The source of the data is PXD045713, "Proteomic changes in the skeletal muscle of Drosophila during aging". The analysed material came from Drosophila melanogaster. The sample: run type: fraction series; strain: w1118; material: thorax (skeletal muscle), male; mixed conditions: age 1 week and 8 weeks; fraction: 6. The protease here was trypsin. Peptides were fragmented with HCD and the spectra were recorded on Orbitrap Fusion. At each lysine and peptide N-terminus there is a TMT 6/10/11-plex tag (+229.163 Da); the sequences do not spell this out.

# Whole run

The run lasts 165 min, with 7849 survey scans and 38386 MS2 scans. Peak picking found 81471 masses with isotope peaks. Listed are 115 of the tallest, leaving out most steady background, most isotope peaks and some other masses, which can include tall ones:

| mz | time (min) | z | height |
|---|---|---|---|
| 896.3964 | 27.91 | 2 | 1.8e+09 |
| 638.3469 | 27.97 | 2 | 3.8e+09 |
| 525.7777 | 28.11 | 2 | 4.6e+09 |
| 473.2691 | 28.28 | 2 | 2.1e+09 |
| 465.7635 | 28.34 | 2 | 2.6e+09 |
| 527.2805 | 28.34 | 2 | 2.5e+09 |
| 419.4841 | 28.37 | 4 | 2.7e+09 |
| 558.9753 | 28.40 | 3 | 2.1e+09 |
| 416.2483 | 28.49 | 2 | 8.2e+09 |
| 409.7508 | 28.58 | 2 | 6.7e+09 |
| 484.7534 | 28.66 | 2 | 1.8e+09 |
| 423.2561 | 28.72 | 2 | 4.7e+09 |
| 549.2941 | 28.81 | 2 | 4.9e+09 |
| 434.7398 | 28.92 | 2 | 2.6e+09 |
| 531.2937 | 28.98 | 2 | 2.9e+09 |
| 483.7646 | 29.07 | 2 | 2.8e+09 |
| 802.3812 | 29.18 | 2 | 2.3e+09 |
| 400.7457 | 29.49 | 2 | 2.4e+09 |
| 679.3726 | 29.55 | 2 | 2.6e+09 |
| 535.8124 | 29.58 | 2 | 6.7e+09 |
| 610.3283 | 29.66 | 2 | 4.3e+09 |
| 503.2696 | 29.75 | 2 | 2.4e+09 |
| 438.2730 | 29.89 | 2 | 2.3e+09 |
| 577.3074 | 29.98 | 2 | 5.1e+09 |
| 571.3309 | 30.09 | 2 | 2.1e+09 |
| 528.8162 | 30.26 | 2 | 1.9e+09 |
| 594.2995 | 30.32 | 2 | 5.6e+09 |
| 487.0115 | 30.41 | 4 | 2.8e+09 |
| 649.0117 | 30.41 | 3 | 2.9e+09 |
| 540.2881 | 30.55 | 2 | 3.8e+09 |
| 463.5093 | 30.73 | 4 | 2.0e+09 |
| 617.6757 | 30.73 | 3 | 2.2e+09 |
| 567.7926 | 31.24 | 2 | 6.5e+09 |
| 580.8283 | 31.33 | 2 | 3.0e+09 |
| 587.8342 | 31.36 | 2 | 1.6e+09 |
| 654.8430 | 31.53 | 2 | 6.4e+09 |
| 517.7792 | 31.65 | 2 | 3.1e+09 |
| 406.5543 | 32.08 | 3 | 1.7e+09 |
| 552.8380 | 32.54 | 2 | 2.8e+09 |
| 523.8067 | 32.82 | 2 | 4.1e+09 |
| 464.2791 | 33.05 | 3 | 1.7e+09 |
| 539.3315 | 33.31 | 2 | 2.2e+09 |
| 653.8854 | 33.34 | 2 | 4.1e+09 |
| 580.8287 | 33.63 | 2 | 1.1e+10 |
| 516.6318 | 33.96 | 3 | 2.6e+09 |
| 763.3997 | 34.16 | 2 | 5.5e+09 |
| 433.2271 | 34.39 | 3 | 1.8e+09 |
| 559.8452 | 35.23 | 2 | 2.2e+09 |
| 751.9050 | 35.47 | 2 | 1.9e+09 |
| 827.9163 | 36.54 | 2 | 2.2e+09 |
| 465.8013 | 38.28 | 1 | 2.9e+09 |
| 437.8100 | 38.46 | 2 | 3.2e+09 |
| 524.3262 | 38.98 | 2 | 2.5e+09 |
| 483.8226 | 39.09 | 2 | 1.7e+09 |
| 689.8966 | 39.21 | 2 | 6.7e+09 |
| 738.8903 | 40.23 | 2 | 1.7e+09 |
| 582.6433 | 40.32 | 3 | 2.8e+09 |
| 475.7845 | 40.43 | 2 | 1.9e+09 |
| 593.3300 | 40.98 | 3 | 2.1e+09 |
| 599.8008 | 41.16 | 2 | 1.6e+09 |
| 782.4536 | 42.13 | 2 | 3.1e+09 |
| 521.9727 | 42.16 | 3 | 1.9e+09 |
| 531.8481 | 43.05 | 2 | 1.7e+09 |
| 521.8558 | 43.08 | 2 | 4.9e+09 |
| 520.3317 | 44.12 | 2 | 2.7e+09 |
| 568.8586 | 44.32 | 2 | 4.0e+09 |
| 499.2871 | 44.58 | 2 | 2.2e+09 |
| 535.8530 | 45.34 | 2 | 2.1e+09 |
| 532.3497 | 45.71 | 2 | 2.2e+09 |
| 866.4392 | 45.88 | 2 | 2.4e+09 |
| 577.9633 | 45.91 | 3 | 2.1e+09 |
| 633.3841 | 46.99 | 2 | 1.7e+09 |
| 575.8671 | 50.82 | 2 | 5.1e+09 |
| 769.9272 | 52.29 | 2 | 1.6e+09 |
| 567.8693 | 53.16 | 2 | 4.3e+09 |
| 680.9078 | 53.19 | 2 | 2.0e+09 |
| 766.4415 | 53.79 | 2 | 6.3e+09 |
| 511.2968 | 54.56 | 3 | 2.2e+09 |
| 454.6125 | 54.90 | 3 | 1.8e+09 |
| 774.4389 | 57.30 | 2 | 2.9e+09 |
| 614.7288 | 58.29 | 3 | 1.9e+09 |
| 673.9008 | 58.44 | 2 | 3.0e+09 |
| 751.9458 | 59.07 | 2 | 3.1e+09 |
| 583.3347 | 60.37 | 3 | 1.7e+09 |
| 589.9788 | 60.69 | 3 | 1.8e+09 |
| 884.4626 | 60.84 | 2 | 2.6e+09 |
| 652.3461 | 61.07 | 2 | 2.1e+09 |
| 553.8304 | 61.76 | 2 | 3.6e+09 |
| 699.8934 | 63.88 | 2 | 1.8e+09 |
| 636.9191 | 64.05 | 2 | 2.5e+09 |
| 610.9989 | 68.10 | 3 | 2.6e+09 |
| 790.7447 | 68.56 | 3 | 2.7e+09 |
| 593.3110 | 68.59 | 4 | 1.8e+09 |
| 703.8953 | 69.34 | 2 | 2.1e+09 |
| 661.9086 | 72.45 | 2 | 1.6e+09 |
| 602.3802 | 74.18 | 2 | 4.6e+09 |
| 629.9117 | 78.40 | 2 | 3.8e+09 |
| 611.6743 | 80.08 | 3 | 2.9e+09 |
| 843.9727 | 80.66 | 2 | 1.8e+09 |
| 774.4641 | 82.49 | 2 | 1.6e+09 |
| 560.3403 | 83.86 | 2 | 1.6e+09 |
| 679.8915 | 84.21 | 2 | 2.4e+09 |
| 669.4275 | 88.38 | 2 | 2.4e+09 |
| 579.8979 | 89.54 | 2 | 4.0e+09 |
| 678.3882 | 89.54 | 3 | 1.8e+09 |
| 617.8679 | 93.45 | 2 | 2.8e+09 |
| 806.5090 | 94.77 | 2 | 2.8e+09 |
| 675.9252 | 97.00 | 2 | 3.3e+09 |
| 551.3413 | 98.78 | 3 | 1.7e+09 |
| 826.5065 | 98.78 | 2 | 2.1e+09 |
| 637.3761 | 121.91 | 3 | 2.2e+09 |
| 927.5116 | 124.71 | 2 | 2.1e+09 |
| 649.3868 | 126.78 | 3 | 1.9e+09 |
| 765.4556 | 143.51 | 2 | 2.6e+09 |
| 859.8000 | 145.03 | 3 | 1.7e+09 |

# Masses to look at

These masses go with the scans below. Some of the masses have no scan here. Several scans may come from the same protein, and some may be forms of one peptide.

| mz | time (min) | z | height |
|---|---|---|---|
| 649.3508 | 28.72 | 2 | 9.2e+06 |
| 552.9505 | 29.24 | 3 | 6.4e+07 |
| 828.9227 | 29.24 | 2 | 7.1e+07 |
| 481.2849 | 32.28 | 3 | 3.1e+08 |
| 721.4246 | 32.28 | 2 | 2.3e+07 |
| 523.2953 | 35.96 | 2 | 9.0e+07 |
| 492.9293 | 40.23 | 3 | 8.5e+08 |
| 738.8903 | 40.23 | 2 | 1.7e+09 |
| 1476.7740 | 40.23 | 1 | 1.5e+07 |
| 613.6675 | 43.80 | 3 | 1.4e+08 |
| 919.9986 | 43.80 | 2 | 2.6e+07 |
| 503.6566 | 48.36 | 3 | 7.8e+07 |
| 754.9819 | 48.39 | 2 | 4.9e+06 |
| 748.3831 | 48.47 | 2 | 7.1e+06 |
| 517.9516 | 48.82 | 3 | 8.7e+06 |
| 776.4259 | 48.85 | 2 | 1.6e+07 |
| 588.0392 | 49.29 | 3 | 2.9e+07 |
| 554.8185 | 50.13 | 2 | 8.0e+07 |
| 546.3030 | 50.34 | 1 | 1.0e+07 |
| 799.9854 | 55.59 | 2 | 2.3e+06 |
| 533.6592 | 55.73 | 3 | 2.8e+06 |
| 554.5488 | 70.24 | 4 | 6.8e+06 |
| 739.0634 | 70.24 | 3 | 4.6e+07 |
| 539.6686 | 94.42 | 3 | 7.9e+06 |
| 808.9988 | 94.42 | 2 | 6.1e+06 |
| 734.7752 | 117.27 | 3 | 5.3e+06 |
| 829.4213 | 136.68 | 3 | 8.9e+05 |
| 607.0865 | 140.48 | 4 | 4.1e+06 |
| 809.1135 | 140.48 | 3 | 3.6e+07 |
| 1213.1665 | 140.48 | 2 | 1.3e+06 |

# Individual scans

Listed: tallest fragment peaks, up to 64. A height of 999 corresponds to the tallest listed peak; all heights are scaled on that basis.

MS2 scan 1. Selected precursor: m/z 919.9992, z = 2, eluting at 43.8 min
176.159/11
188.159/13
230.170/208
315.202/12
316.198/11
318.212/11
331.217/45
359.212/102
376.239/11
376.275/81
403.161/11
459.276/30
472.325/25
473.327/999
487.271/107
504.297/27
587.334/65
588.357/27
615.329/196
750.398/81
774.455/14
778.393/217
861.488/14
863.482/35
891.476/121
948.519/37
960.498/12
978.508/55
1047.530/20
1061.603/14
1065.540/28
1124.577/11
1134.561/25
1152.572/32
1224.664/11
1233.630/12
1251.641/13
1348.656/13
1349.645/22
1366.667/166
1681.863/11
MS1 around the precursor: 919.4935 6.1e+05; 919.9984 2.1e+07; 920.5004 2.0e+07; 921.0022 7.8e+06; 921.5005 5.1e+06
Fragment annotation:
376.275,y1
473.327,y2
588.357,y3
774.455,y5
861.488,y6
948.519,y7
1061.603,y8
1224.664,y9
359.212,b1
487.271,b2
615.329,b3
778.393,b4
891.476,b5
978.508,b6
1065.540,b7
1152.572,b8
1251.641,b9
1366.667,b10
960.498,b6-18
1047.530,b7-18
1134.561,b8-18
1233.630,b9-18
1348.656,b10-18
1349.645,b10-17
331.217,a1
459.276,a2
587.334,a3
750.398,a4
863.482,a5
1124.577,a8
230.170,cleaved tag
Candidates:
1. EQQYISSSVDPK (99%)

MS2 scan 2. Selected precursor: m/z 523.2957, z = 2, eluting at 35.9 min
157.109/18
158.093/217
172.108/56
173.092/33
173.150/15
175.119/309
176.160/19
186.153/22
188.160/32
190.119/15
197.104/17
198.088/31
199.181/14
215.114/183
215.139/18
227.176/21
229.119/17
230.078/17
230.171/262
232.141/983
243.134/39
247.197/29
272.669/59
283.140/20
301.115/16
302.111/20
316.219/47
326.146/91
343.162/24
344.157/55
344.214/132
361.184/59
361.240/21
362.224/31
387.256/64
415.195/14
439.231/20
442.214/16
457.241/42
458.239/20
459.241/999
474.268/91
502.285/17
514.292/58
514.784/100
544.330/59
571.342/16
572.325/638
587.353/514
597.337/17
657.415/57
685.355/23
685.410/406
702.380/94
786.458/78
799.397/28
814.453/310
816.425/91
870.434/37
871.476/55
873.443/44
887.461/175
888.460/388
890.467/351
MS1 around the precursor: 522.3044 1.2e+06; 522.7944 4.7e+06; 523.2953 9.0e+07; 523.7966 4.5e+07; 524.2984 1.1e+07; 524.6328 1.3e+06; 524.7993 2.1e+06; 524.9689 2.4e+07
Fragment annotation:
175.119,y1
232.141,y2
361.184,y3
474.268,y4
587.353,y5
702.380,y6
344.214,b1
459.241,b2
572.325,b3
685.410,b4
814.453,b5
871.476,b6
157.109,y1-18
158.093,y1-17
215.114,y2-17
344.157,y3-17
457.241,y4-17
685.355,y6-17
442.214,b2-17
316.219,a1
544.330,a3
657.415,a4
786.458,a5
514.292,parent-18^2
514.784,parent-17^2
199.181,int IL-28
215.139,int LE-28
227.176,int IL
229.119,int DI
243.134,int LE
230.171,cleaved tag
Candidates:
1. NDILEGR (99%)

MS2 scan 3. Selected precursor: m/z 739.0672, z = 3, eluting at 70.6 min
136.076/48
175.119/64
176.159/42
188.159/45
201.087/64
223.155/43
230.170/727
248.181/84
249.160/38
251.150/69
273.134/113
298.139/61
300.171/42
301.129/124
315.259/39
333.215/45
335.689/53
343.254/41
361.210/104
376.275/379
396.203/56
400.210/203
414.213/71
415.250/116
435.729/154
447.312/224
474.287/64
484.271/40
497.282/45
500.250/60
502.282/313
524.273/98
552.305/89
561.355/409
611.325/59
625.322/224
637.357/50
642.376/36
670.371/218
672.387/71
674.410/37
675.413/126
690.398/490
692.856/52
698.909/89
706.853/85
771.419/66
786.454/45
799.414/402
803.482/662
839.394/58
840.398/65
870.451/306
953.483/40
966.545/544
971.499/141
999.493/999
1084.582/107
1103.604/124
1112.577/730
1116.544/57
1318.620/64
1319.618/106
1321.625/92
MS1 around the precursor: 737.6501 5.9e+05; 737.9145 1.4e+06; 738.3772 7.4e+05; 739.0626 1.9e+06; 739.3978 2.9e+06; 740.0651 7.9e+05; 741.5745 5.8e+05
Fragment annotation:
376.275,y1
447.312,y2
561.355,y3
690.398,y4
803.482,y5
966.545,y6
1103.604,y7
552.305,y7^2
415.250,b2
502.282,b3
670.371,b5
799.414,b6
870.451,b7
999.493,b8
1112.577,b9
625.322,b10^2
706.853,b11^2
672.387,y4-18
786.454,y5-17
484.271,b3-18
474.287,a3
642.376,a5
771.419,a6
971.499,a8
1084.582,a9
201.087,int AE
223.155,int LH-28
251.150,int LH
273.134,int HY-28
298.139,int PAE
301.129,int HY
414.213,int LHY
136.076,immonium Y
230.170,cleaved tag
Candidates:
1. GQSPAEAELHYLENAK (90%)

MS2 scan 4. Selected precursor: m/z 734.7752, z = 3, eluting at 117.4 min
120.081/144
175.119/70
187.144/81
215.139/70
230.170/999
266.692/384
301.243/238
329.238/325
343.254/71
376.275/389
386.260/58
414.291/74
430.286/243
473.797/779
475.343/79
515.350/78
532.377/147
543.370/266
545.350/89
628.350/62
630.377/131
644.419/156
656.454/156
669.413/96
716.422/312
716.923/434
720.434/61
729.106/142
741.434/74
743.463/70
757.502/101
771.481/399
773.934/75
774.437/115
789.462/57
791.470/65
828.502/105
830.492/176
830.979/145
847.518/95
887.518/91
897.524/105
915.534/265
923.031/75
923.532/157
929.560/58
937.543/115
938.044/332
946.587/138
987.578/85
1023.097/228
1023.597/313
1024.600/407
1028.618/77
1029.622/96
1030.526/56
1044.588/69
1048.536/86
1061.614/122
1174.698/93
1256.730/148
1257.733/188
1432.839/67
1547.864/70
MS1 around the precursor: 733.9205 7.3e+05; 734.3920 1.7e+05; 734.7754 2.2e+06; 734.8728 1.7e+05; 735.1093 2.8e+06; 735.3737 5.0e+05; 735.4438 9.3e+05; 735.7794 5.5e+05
Fragment annotation:
376.275,y1
532.377,y2
266.692,y2^2
847.518,y5
946.587,y6
473.797,y6^2
1061.614,y7
1174.698,y8
716.422,y11^2
773.934,y12^2
937.543,y15^2
329.238,b1
430.286,b2
543.370,b3
656.454,b4
771.481,b5
828.502,b6
915.534,b7
1028.618,b8
1256.730,b10
515.350,y2-17
630.377,y3-17
743.463,y4-17
929.560,y6-17
1044.588,y7-17
897.524,b7-18
301.243,a1
729.106,parent-17^3
187.144,int TL-28
215.139,int TL
230.170,cleaved tag
716.923,y11^2 isotope
774.437,y12^2 isotope
1029.622,b8 isotope
1257.733,b10 isotope
Candidates:
1. VTLLDGSLLDVSIDRK (99%)

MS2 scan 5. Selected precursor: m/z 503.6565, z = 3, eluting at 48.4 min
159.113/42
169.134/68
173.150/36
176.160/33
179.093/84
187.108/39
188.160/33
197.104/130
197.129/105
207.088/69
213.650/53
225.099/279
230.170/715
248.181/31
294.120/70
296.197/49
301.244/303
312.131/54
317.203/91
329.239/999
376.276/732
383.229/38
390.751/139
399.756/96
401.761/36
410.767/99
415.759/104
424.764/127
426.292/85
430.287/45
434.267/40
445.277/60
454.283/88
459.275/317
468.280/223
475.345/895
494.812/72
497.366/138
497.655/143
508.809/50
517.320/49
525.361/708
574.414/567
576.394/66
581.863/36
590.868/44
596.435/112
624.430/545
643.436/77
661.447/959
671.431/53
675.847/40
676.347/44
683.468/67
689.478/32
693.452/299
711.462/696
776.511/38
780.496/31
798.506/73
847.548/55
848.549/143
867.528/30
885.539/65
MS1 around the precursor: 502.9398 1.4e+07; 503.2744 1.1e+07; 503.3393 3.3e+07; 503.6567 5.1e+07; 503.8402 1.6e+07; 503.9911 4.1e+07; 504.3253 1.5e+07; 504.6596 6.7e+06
Fragment annotation:
376.276,y1
475.345,y2
574.414,y3
661.447,y4
798.506,y5
399.756,y5^2
885.539,y6
590.868,y9^2
329.239,b1
426.292,b2
525.361,b3
624.430,b4
711.462,b5
424.764,b6^2
468.280,b7^2
643.436,y4-18
780.496,y5-18
390.751,y5-18^2
867.528,y6-18
434.267,y6-18^2
581.863,y9-18^2
693.452,b5-18
415.759,b6-18^2
459.275,b7-18^2
508.809,b8-18^2
301.244,a1
497.366,a3
596.435,a4
683.468,a5
497.655,parent-18^3
159.113,int VS-28
169.134,int PV-28
187.108,int VS
197.104,int SH-28
197.129,int PV
207.088,int SH-18
225.099,int SH
294.120,int SHS-18
296.197,int PVV
312.131,int SHS
383.229,int PVVS
230.170,cleaved tag
Candidates:
1. VPVVSHSVVK (99%)

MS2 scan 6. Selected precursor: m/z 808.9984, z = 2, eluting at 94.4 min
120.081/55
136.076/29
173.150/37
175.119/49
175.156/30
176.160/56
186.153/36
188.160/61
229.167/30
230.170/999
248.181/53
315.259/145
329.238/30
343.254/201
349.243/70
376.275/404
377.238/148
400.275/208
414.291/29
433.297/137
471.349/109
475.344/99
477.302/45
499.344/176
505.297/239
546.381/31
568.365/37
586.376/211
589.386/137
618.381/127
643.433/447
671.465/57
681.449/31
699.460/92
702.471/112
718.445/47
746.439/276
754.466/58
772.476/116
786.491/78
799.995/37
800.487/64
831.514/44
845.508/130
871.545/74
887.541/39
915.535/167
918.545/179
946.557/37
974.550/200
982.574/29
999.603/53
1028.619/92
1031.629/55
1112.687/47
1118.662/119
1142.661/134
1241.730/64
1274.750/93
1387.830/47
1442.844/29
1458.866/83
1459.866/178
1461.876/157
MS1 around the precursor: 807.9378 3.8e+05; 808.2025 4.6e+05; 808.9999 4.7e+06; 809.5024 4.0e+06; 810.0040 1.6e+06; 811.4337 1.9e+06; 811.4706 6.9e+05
Fragment annotation:
376.275,y1
433.297,y2
546.381,y3
643.433,y4
772.476,y5
871.545,y6
999.603,y7
1112.687,y8
377.238,b1
505.297,b2
618.381,b3
746.439,b4
845.508,b5
974.550,b6
754.466,y5-18
982.574,y7-17
349.243,a1
477.302,a2
718.445,a4
946.557,a6
120.081,immonium F
230.170,cleaved tag
Candidates:
1. FQLQVEPLGK (90%)

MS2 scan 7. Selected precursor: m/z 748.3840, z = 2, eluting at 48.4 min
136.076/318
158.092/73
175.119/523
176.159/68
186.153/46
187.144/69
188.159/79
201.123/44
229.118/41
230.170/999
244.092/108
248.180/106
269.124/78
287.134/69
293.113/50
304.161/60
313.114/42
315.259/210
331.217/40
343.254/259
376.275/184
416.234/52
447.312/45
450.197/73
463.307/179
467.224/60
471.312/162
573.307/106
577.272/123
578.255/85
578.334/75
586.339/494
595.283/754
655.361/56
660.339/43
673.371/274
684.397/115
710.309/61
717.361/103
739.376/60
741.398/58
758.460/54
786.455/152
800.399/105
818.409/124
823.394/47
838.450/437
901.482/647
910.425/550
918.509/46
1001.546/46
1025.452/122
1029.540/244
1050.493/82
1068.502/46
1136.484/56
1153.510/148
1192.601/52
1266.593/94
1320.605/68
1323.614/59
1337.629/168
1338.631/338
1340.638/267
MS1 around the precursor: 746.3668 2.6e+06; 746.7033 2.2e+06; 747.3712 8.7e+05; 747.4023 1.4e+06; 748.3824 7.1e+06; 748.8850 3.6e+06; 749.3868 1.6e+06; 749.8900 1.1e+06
Fragment annotation:
175.119,y1
304.161,y2
467.224,y3
595.283,y4
710.309,y5
823.394,y6
910.425,y7
1025.452,y8
1153.510,y9
343.254,b1
471.312,b2
586.339,b3
673.371,b4
786.455,b5
901.482,b6
1029.540,b7
1192.601,b8
158.092,y1-17
287.134,y2-17
450.197,y3-17
577.272,y4-18
578.255,y4-17
1136.484,y9-17
655.361,b4-18
315.259,a1
758.460,a5
1001.546,a7
739.376,parent-18^2
201.123,int SL
229.118,int LD
244.092,int QD
293.113,int YE
136.076,immonium Y
230.170,cleaved tag
Candidates:
1. LQDSLDQYER (99%)

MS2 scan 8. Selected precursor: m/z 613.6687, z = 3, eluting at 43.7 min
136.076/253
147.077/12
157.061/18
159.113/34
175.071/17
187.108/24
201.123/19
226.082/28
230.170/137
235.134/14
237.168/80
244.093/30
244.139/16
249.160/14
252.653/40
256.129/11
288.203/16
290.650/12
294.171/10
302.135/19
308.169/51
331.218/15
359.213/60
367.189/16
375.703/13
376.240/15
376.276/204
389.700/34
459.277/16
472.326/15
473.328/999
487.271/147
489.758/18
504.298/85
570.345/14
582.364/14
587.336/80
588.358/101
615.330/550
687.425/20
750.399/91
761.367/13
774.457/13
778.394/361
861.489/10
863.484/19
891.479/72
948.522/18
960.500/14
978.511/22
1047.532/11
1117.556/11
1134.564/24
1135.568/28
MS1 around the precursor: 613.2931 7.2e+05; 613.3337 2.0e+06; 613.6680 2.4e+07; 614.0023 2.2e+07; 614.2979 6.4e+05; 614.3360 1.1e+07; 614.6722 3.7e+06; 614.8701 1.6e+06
The same neutral mass as scan 1, at another charge and at about the same time. Shared peaks include that scan's b5, b6, y1, y2, y3, y5, y6 and y7.
Fragment annotation:
376.276,y1
473.328,y2
237.168,y2^2
588.358,y3
687.425,y4
774.457,y5
861.489,y6
948.522,y7
359.213,b1
487.271,b2
615.330,b3
778.394,b4
891.479,b5
978.511,b6
570.345,y3-18
761.367,b4-17
960.500,b6-18
1047.532,b7-18
1134.564,b8-18
331.218,a1
459.277,a2
587.336,a3
750.399,a4
863.484,a5
147.077,int SS-28
157.061,int SS-18
159.113,int SV-28
175.071,int SS
187.108,int SV
201.123,int IS
302.135,int SVD
136.076,immonium Y
230.170,cleaved tag
1135.568,b8-18 isotope
Candidates:
1. EQQYISSSVDPK (99%)

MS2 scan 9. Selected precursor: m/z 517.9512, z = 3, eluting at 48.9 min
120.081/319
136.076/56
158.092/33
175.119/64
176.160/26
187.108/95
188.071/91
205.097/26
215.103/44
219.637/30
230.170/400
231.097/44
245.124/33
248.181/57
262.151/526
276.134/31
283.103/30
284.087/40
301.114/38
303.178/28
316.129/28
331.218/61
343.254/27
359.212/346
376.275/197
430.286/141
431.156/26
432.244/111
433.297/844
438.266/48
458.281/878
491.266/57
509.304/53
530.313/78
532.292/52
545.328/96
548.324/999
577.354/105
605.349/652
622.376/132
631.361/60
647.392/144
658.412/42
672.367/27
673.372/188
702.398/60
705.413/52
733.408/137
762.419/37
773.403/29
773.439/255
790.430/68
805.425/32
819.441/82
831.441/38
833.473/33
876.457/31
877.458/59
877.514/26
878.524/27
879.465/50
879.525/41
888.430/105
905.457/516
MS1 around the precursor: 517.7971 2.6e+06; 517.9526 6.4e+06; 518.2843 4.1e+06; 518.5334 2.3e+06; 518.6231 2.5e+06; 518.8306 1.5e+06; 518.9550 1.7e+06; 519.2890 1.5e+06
Fragment annotation:
376.275,y1
433.297,y2
548.324,y3
647.392,y4
762.419,y5
819.441,y6
359.212,b1
458.281,b2
605.349,b3
733.408,b4
790.430,b5
905.457,b6
530.313,y3-18
773.403,b5-17
888.430,b6-17
331.218,a1
430.286,a2
577.354,a3
705.413,a4
877.458,a6
187.108,int DV-28
215.103,int DV
276.134,int FQ
301.114,int QGD
120.081,immonium F
230.170,cleaved tag
Candidates:
1. EVFQGDVDGK (99%)

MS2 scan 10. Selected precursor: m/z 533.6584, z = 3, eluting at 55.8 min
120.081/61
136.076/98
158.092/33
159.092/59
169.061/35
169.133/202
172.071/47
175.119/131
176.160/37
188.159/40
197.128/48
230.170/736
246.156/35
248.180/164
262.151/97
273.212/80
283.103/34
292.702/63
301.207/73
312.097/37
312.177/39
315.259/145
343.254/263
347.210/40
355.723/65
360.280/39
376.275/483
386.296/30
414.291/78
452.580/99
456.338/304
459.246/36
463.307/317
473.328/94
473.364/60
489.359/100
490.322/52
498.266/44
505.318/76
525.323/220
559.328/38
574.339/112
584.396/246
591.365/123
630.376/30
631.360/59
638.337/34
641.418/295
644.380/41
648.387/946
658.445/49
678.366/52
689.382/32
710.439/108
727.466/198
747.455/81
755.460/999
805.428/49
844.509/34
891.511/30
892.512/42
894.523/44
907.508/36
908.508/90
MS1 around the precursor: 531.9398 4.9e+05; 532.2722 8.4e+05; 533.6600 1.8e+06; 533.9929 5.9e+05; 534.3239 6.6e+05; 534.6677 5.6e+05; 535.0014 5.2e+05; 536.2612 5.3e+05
Fragment annotation:
376.275,y1
463.307,y2
591.365,y3
648.387,y4
747.455,y5
844.509,y6
343.254,b1
456.338,b2
584.396,b3
641.418,b4
755.460,b5
574.339,y3-17
630.376,y4-18
631.360,y4-17
315.259,a1
727.466,a5
169.133,int PV-28
172.071,int GN
197.128,int PV
230.170,cleaved tag
Candidates:
1. LLQGNPVGQSK (99%)

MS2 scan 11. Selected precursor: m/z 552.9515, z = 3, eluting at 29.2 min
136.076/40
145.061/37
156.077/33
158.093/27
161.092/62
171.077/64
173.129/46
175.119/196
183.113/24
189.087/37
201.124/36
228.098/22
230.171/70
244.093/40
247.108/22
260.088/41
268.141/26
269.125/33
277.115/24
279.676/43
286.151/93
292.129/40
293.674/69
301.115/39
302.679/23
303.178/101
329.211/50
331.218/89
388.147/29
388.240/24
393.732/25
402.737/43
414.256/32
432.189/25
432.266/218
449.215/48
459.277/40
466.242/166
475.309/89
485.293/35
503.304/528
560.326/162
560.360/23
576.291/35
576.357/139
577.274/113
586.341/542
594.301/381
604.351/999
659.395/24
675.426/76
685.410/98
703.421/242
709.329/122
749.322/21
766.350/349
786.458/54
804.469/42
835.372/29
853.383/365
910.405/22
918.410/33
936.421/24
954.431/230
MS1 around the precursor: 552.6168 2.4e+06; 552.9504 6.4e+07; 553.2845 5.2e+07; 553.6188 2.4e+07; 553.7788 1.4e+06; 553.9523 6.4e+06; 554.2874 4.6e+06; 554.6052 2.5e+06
Fragment annotation:
175.119,y1
303.178,y2
466.242,y3
594.301,y4
709.329,y5
766.350,y6
853.383,y7
954.431,y8
331.218,b1
432.266,b2
503.304,b3
604.351,b4
703.421,b5
804.469,b6
158.093,y1-17
286.151,y2-17
449.215,y3-17
576.291,y4-18
577.274,y4-17
749.322,y6-17
835.372,y7-18
936.421,y8-18
414.256,b2-18
485.293,b3-18
586.341,b4-18
685.410,b5-18
786.458,b6-18
475.309,a3
576.357,a4
675.426,a5
145.061,int SG
161.092,int TS-28
171.077,int TS-18
173.129,int TV-28
183.113,int TV-18
189.087,int TS
201.124,int TV
244.093,int DQ
260.088,int SGD
292.129,int QY
301.115,int GDQ
388.147,int SGDQ
136.076,immonium Y
230.171,cleaved tag
Candidates:
1. TTATVTSGDQYQR (99%)

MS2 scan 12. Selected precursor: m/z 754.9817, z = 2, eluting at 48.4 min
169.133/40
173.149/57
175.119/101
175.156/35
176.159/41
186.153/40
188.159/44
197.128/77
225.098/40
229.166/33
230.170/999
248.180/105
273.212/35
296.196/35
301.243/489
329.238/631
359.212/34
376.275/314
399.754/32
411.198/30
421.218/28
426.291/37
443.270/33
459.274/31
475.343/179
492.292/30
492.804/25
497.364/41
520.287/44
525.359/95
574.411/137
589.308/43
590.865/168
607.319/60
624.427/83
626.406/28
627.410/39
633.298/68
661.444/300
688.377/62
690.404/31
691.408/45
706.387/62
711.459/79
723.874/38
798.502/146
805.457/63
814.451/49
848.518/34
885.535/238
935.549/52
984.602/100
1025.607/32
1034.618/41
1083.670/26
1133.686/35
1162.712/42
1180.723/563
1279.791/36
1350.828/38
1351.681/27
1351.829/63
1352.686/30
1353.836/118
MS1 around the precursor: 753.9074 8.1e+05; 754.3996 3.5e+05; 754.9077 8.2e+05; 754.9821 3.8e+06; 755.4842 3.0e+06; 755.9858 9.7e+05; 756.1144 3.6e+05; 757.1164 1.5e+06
Same neutral mass as scan 5, in a different charge state and at about the same time. The peaks in common include scan 5's y1, y2, y3, y4, y5, y5^2, y6 and y9^2.
Fragment annotation:
376.275,y1
475.343,y2
574.411,y3
661.444,y4
798.502,y5
399.754,y5^2
885.535,y6
443.270,y6^2
984.602,y7
492.804,y7^2
1083.670,y8
1180.723,y9
590.865,y9^2
329.238,b1
426.291,b2
525.359,b3
624.427,b4
711.459,b5
848.518,b6
935.549,b7
1034.618,b8
1133.686,b9
1162.712,y9-18
459.274,b7-18^2
301.243,a1
497.364,a3
169.133,int PV-28
197.128,int PV
225.098,int SH
296.196,int PVV
411.198,int VSHS
520.287,int PVVSH
607.319,int PVVSHS
230.170,cleaved tag
Candidates:
1. VPVVSHSVVK (99%)

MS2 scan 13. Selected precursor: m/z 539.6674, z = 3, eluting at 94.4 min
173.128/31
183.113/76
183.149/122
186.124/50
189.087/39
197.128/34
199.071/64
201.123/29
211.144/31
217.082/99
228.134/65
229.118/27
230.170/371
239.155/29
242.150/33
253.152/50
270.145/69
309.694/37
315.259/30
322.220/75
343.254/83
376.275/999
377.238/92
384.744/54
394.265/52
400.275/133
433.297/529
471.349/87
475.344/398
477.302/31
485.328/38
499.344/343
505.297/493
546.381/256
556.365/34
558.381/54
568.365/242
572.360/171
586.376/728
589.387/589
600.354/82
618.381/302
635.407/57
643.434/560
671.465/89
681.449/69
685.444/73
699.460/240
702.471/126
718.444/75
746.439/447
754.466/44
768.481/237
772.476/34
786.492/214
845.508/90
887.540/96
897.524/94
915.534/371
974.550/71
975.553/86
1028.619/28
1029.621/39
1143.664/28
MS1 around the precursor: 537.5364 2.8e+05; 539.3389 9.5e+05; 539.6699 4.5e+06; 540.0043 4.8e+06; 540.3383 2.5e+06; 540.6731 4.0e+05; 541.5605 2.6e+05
Same neutral mass as scan 6, in a different charge state and at about the same time. Shared peaks include that scan's b4, b5, b6, y1, y2, y3, y4 and y5.
Fragment annotation:
376.275,y1
433.297,y2
546.381,y3
643.434,y4
322.220,y4^2
772.476,y5
377.238,b1
505.297,b2
618.381,b3
746.439,b4
845.508,b5
974.550,b6
754.466,y5-18
477.302,a2
718.444,a4
230.170,cleaved tag
975.553,b6 isotope
Candidates:
1. FQLQVEPLGK (90%)

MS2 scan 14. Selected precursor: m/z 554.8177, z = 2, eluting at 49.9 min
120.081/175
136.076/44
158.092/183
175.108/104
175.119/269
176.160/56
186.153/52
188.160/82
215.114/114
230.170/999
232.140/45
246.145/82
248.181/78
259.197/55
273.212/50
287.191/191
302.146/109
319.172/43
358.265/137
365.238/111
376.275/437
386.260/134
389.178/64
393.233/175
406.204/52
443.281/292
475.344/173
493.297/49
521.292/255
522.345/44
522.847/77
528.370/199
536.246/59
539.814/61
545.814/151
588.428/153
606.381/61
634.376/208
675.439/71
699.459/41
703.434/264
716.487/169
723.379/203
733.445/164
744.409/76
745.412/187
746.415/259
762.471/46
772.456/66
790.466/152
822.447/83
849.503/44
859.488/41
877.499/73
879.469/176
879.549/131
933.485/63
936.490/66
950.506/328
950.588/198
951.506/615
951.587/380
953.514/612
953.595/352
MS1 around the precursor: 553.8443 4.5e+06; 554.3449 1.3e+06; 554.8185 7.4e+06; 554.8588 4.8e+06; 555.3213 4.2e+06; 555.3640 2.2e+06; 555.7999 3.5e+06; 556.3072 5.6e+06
Fragment annotation:
175.119,y1
232.140,y2
319.172,y3
406.204,y4
723.379,y7
822.447,y8
287.191,b1
386.260,b2
443.281,b3
703.434,b5
790.466,b6
877.499,b7
158.092,y1-17
215.114,y2-17
302.146,y3-17
389.178,y4-17
536.246,y5-17
772.456,b6-18
859.488,b7-18
259.197,a1
358.265,a2
675.439,a5
762.471,a6
849.503,a7
545.814,parent-18^2
120.081,immonium F
230.170,cleaved tag
Candidates:
1. GVGIFSSGR (99%)

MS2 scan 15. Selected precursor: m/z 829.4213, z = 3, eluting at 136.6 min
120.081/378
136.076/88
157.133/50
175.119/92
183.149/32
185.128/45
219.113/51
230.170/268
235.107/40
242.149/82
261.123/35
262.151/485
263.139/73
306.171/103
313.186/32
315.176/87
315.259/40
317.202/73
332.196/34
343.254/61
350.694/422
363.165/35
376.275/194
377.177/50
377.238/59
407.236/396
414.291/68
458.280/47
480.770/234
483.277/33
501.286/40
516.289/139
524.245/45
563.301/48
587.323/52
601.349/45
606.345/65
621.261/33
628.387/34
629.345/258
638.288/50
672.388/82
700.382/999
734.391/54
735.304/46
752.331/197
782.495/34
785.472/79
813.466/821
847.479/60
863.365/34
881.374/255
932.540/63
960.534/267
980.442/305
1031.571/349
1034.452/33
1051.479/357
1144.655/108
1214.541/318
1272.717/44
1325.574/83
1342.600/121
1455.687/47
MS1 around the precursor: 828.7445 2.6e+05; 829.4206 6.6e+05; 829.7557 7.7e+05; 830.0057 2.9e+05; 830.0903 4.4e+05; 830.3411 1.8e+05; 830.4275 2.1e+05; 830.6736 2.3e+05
Fragment annotation:
175.119,y1
262.151,y2
377.177,y3
524.245,y4
638.288,y5
752.331,y6
881.374,y7
980.442,y8
1051.479,y9
1214.541,y10
1342.600,y11
1455.687,y12
317.202,b1
501.286,b3
629.345,b4
700.382,b5
813.466,b6
960.534,b7
1031.571,b8
1144.655,b9
1272.717,b10
621.261,y5-17
735.304,y6-17
863.365,y7-18
1034.452,y9-17
1325.574,y11-17
483.277,b3-18
601.349,a4
672.388,a5
785.472,a6
932.540,a7
157.133,int AL-28
185.128,int AL
219.113,int FA
235.107,int YA
242.149,int LQ
313.186,int QAL
332.196,int ALF
363.165,int QYA
120.081,immonium F
136.076,immonium Y
230.170,cleaved tag
Candidates:
1. SPSQALFALQYAVENNFDSR (99%)

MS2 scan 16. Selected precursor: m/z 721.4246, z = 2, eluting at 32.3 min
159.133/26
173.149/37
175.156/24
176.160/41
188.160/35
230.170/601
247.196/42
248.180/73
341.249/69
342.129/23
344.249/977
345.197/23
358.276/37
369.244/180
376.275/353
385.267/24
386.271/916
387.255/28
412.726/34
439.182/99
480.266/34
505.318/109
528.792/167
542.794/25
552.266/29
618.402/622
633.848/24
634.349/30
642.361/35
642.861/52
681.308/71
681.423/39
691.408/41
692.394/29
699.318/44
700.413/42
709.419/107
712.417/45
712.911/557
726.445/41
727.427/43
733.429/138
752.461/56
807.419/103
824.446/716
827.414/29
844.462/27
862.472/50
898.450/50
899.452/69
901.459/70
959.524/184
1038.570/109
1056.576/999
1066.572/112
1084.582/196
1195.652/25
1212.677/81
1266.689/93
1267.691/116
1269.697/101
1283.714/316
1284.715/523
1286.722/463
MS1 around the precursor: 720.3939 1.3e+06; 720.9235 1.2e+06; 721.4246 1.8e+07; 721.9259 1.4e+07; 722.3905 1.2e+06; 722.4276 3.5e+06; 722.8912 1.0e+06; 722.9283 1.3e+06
Fragment annotation:
376.275,y1
505.318,y2
618.402,y3
733.429,y4
862.472,y5
959.524,y6
480.266,y6^2
1056.576,y7
528.792,y7^2
386.271,b1
709.419,b4
824.446,b5
412.726,b5^2
1066.572,b7
844.462,y5-18
1038.570,y7-18
691.408,b4-18
692.394,b4-17
807.419,b5-17
358.276,a1
681.423,a4
712.417,parent-18^2
712.911,parent-17^2
342.129,int PED
439.182,int PPED
552.266,int PPEDL
681.308,int PPEDLE
230.170,cleaved tag
Candidates:
1. RPPEDLEK (99%)

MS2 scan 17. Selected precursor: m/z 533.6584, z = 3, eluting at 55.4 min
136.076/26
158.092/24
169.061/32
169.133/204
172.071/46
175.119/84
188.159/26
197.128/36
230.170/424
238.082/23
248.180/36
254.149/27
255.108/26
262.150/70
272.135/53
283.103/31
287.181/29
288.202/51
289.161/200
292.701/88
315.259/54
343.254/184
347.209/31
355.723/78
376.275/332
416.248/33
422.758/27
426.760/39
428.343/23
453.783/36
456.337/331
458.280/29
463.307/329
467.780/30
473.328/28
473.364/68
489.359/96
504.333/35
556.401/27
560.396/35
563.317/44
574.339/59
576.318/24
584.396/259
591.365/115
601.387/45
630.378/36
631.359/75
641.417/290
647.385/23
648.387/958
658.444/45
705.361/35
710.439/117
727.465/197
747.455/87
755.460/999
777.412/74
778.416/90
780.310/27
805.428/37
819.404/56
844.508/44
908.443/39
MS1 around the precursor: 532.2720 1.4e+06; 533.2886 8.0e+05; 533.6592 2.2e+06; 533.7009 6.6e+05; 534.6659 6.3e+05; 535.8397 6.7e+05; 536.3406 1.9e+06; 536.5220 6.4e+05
Same precursor as scan 10 and at about the same time. Shared peaks include that scan's b4, b5, y1, y2, y3, y4, y5 and y6.
Fragment annotation:
376.275,y1
463.307,y2
591.365,y3
648.387,y4
747.455,y5
844.508,y6
422.758,y6^2
343.254,b1
456.337,b2
584.396,b3
641.417,b4
755.460,b5
574.339,y3-17
287.181,y3-18^2
630.378,y4-18
631.359,y4-17
563.317,y9-18^2
315.259,a1
428.343,a2
556.401,a3
727.465,a5
169.133,int PV-28
172.071,int GN
197.128,int PV
254.149,int PVG
230.170,cleaved tag
Candidates:
1. LLQGNPVGQSK (99%)

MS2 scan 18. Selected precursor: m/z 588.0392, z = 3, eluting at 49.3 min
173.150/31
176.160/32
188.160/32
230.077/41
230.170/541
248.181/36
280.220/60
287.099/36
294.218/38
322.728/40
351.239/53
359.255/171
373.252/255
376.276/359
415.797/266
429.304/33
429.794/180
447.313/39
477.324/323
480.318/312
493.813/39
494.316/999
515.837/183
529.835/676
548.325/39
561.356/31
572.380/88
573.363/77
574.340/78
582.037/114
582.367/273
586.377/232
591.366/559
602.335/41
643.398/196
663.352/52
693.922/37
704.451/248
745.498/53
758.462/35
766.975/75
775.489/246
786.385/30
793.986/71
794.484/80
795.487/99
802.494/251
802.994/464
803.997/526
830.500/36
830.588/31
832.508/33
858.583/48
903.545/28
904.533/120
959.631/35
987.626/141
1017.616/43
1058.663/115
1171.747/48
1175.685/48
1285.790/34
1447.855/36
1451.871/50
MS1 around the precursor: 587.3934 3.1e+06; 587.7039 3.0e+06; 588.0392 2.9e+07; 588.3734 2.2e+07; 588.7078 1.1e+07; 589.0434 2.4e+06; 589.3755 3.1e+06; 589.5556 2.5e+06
Fragment annotation:
376.276,y1
477.324,y2
591.366,y3
704.451,y4
775.489,y5
904.533,y6
1017.616,y7
1175.685,y9
294.218,b1^2
322.728,b2^2
745.498,b3
373.252,b3^2
858.583,b4
429.794,b4^2
987.626,b5
494.316,b5^2
1058.663,b6
529.835,b6^2
1171.747,b7
586.377,b7^2
1285.790,b8
643.398,b8^2
693.922,b9^2
574.340,y3-17
758.462,y5-17
830.588,a4
959.631,a5
582.037,parent-18^3
582.367,parent-17^3
230.170,cleaved tag
Candidates:
1. KGTLEALNTK (99%)

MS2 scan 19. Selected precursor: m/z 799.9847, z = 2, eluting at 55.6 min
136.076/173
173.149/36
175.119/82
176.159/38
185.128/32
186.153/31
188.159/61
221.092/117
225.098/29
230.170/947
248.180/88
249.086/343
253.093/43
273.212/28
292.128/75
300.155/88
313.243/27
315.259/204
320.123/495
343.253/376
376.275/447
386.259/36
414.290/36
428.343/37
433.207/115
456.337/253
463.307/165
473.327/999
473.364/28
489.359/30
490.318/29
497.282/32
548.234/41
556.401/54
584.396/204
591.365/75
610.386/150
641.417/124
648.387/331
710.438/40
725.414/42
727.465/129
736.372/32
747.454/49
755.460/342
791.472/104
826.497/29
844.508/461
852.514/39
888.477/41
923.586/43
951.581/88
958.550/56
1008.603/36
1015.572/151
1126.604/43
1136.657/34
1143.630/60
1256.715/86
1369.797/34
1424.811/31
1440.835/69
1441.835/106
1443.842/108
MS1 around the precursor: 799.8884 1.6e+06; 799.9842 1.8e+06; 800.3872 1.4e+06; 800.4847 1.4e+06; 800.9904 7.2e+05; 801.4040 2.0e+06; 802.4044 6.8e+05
The same neutral mass as scan 10, at another charge and at about the same time. The peaks in common include scan 10's b4, b5, y1, y2, y3, y4, y5 and y6.
Fragment annotation:
376.275,y1
463.307,y2
591.365,y3
648.387,y4
747.454,y5
844.508,y6
958.550,y7
1015.572,y8
1143.630,y9
1256.715,y10
343.253,b1
456.337,b2
584.396,b3
641.417,b4
755.460,b5
852.514,b6
951.581,b7
1008.603,b8
1136.657,b9
826.497,y6-18
1126.604,y9-17
315.259,a1
428.343,a2
556.401,a3
727.465,a5
923.586,a7
791.472,parent-17^2
230.170,cleaved tag
Candidates:
1. LLQGNPVGQSK (99%)

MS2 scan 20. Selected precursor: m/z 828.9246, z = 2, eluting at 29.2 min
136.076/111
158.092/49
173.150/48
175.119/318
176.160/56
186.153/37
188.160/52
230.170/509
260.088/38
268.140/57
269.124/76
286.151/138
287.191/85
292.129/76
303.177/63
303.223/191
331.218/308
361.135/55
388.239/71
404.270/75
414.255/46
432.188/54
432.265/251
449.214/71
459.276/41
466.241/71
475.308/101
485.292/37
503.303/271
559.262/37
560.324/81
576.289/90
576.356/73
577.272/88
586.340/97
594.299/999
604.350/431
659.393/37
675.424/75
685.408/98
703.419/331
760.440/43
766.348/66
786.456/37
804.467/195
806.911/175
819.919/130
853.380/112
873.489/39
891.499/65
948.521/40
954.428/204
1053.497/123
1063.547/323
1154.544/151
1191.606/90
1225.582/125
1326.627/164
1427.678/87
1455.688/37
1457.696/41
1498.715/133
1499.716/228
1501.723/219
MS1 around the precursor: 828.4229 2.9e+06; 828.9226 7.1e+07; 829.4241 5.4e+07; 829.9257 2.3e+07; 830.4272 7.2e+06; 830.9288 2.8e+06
The same neutral mass as scan 11, in a different charge state and at about the same time. The peaks in common include scan 11's b6, y1, y2, y3, y4, y6, y7 and y8.
Fragment annotation:
175.119,y1
303.177,y2
466.241,y3
594.299,y4
766.348,y6
853.380,y7
954.428,y8
1053.497,y9
1154.544,y10
1225.582,y11
1326.627,y12
331.218,b1
432.265,b2
503.303,b3
604.350,b4
703.419,b5
804.467,b6
891.499,b7
948.521,b8
1063.547,b9
1191.606,b10
158.092,y1-17
286.151,y2-17
449.214,y3-17
576.289,y4-18
577.272,y4-17
414.255,b2-18
485.292,b3-18
586.340,b4-18
685.408,b5-18
786.456,b6-18
873.489,b7-18
303.223,a1
404.270,a2
475.308,a3
576.356,a4
675.424,a5
819.919,parent-18^2
260.088,int SGD
292.129,int QY
361.135,int TSGD
136.076,immonium Y
230.170,cleaved tag
Candidates:
1. TTATVTSGDQYQR (99%)

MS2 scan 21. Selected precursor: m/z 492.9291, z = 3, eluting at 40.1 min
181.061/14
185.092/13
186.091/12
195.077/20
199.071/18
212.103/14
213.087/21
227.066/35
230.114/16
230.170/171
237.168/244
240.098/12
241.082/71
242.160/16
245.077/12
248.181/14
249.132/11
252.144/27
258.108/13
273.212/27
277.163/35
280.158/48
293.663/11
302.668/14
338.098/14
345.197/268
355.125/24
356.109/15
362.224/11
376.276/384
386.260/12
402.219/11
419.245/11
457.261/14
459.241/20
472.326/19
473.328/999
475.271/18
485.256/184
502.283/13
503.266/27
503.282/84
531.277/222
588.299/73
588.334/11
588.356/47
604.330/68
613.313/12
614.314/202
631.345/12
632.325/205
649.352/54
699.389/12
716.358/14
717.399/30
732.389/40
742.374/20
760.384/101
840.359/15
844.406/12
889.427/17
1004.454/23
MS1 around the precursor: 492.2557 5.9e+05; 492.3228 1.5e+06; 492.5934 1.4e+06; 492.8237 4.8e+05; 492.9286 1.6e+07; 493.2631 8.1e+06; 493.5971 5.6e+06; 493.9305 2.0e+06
Fragment annotation:
376.276,y1
473.328,y2
237.168,y2^2
588.356,y3
717.399,y4
345.197,b1
531.277,b2
632.325,b3
760.384,b4
889.427,b5
1004.454,b6
699.389,y4-18
614.314,b3-18
742.374,b4-18
503.282,a2
604.330,a3
732.389,a4
185.092,int DP-28
212.103,int TQ-18
213.087,int DP
227.066,int ED-18
230.114,int TQ
240.098,int QE-18
245.077,int ED
258.108,int QE
230.170,cleaved tag
Candidates:
1. DWTQEDPK (99%)

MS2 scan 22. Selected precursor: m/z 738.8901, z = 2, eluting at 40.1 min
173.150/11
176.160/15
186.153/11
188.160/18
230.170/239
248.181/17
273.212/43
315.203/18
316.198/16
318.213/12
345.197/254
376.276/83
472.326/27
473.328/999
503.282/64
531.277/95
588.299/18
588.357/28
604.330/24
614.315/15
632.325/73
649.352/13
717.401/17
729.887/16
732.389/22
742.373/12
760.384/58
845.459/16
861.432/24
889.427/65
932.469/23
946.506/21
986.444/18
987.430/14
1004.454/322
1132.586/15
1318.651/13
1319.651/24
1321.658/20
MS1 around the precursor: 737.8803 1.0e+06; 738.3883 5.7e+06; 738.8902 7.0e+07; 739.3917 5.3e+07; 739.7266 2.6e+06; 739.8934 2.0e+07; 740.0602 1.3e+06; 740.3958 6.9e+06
Same neutral mass as scan 21, in a different charge state and at about the same time. The peaks in common include that scan's b3, b4, b5, b6, y1, y2, y3 and y4.
Fragment annotation:
376.276,y1
473.328,y2
588.357,y3
717.401,y4
845.459,y5
946.506,y6
1132.586,y7
345.197,b1
531.277,b2
632.325,b3
760.384,b4
889.427,b5
1004.454,b6
614.315,b3-18
742.373,b4-18
986.444,b6-18
987.430,b6-17
503.282,a2
604.330,a3
732.389,a4
861.432,a5
729.887,parent-18^2
230.170,cleaved tag
Candidates:
1. DWTQEDPK (99%)

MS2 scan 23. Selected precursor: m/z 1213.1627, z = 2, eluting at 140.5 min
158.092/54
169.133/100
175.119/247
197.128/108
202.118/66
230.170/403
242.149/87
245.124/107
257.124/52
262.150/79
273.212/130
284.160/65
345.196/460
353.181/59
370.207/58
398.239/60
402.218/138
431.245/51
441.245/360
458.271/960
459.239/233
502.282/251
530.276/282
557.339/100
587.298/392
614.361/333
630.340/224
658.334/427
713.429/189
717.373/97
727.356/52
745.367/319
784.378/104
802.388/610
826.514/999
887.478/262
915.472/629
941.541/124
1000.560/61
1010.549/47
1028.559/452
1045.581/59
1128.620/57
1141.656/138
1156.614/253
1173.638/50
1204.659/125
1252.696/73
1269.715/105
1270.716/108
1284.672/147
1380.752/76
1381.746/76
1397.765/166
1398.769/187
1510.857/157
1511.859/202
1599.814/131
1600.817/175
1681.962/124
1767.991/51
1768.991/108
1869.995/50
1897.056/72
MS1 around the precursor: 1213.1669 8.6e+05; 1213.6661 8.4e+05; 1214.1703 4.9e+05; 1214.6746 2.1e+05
Fragment annotation:
175.119,y1
262.150,y2
458.271,y4
557.339,y5
614.361,y6
713.429,y7
826.514,y8
941.541,y9
1141.656,y11
1269.715,y12
1510.857,y14
1767.991,y17
345.196,b1
402.218,b2
459.239,b3
530.276,b4
587.298,b5
658.334,b6
745.367,b7
802.388,b8
915.472,b9
1028.559,b10
1156.614,b11
1284.672,b12
1397.765,b13
1599.814,b15
158.092,y1-17
245.124,y2-17
441.245,y4-17
1252.696,y12-17
727.356,b7-18
784.378,b8-18
1010.549,b10-18
431.245,a3
502.282,a4
630.340,a6
717.373,a7
887.478,a9
1000.560,a10
1128.620,a11
1204.659,parent-17^2
169.133,int VP-28
197.128,int VP
242.149,int LQ
257.124,int QQ
284.160,int PVS
370.207,int LQQ
230.170,cleaved tag
1270.716,y12 isotope
1398.769,b13 isotope
1511.859,y14 isotope
1600.817,b15 isotope
1768.991,y17 isotope
Candidates:
1. DGGAGASGILQQLSDIVGVPVSR (99%)

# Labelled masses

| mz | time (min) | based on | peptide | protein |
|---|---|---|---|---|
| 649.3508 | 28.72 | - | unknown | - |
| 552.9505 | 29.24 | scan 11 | TTATVTSGDQYQR | cora |
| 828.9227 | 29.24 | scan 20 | TTATVTSGDQYQR | cora |
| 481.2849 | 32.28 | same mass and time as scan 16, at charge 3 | RPPEDLEK | hts |
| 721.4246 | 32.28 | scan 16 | RPPEDLEK | hts |
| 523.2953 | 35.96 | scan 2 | NDILEGR | cora |
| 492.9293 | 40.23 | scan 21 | DWTQEDPK | ScsbetaA |
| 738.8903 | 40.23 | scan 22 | DWTQEDPK | ScsbetaA |
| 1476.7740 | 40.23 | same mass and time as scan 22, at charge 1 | DWTQEDPK | ScsbetaA |
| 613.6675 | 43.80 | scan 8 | EQQYISSSVDPK | cora |
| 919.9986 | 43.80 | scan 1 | EQQYISSSVDPK | cora |
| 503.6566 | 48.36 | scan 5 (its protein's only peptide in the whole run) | VPVVSHSVVK | Vajk3 (rests on one peptide) |
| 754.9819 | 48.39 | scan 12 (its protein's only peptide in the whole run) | VPVVSHSVVK | Vajk3 (rests on one peptide) |
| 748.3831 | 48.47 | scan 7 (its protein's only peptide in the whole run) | LQDSLDQYER | LD33793p (Q7KSU3) (rests on one peptide) |
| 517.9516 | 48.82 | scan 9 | EVFQGDVDGK | cora |
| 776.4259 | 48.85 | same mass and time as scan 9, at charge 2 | EVFQGDVDGK | cora |
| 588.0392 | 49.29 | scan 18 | KGTLEALNTK | cora |
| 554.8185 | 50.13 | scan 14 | GVGIFSSGR | cora |
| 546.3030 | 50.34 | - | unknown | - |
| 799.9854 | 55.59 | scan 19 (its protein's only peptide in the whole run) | LLQGNPVGQSK | pzg (rests on one peptide) |
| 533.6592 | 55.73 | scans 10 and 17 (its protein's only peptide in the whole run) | LLQGNPVGQSK | pzg (rests on one peptide) |
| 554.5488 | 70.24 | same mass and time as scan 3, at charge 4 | GQSPAEAELHYLENAK | cora |
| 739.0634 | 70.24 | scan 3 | GQSPAEAELHYLENAK | cora |
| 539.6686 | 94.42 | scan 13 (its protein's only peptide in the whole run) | FQLQVEPLGK | Tpc1 (rests on one peptide) |
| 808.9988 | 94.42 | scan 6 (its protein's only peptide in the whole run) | FQLQVEPLGK | Tpc1 (rests on one peptide) |
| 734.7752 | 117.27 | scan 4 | VTLLDGSLLDVSIDRK | cora |
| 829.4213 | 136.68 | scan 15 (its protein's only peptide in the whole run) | SPSQALFALQYAVENNFDSR | Ptcd3 (rests on one peptide) |
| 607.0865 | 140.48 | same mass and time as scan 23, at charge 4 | DGGAGASGILQQLSDIVGVPVSR | hts |
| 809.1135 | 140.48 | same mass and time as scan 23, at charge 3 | DGGAGASGILQQLSDIVGVPVSR | hts |
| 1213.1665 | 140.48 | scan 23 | DGGAGASGILQQLSDIVGVPVSR | hts |

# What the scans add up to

- Scans 1, 2, 3, 4, 8, 9, 11, 14, 18 and 20: 8 peptides of Protein 4.1 homolog (cora, Q9V8R9). These scans cover residues 36-51, 133-139, 199-214, 482-490, 830-839, 844-853, 1142-1153 and 1545-1557 of its 1698 residues.
- Scans 16 and 23: 2 peptides of Protein hu-li tai shao (hts, Q02645). These scans cover residues 65-87 and 329-336 of its 1156 residues.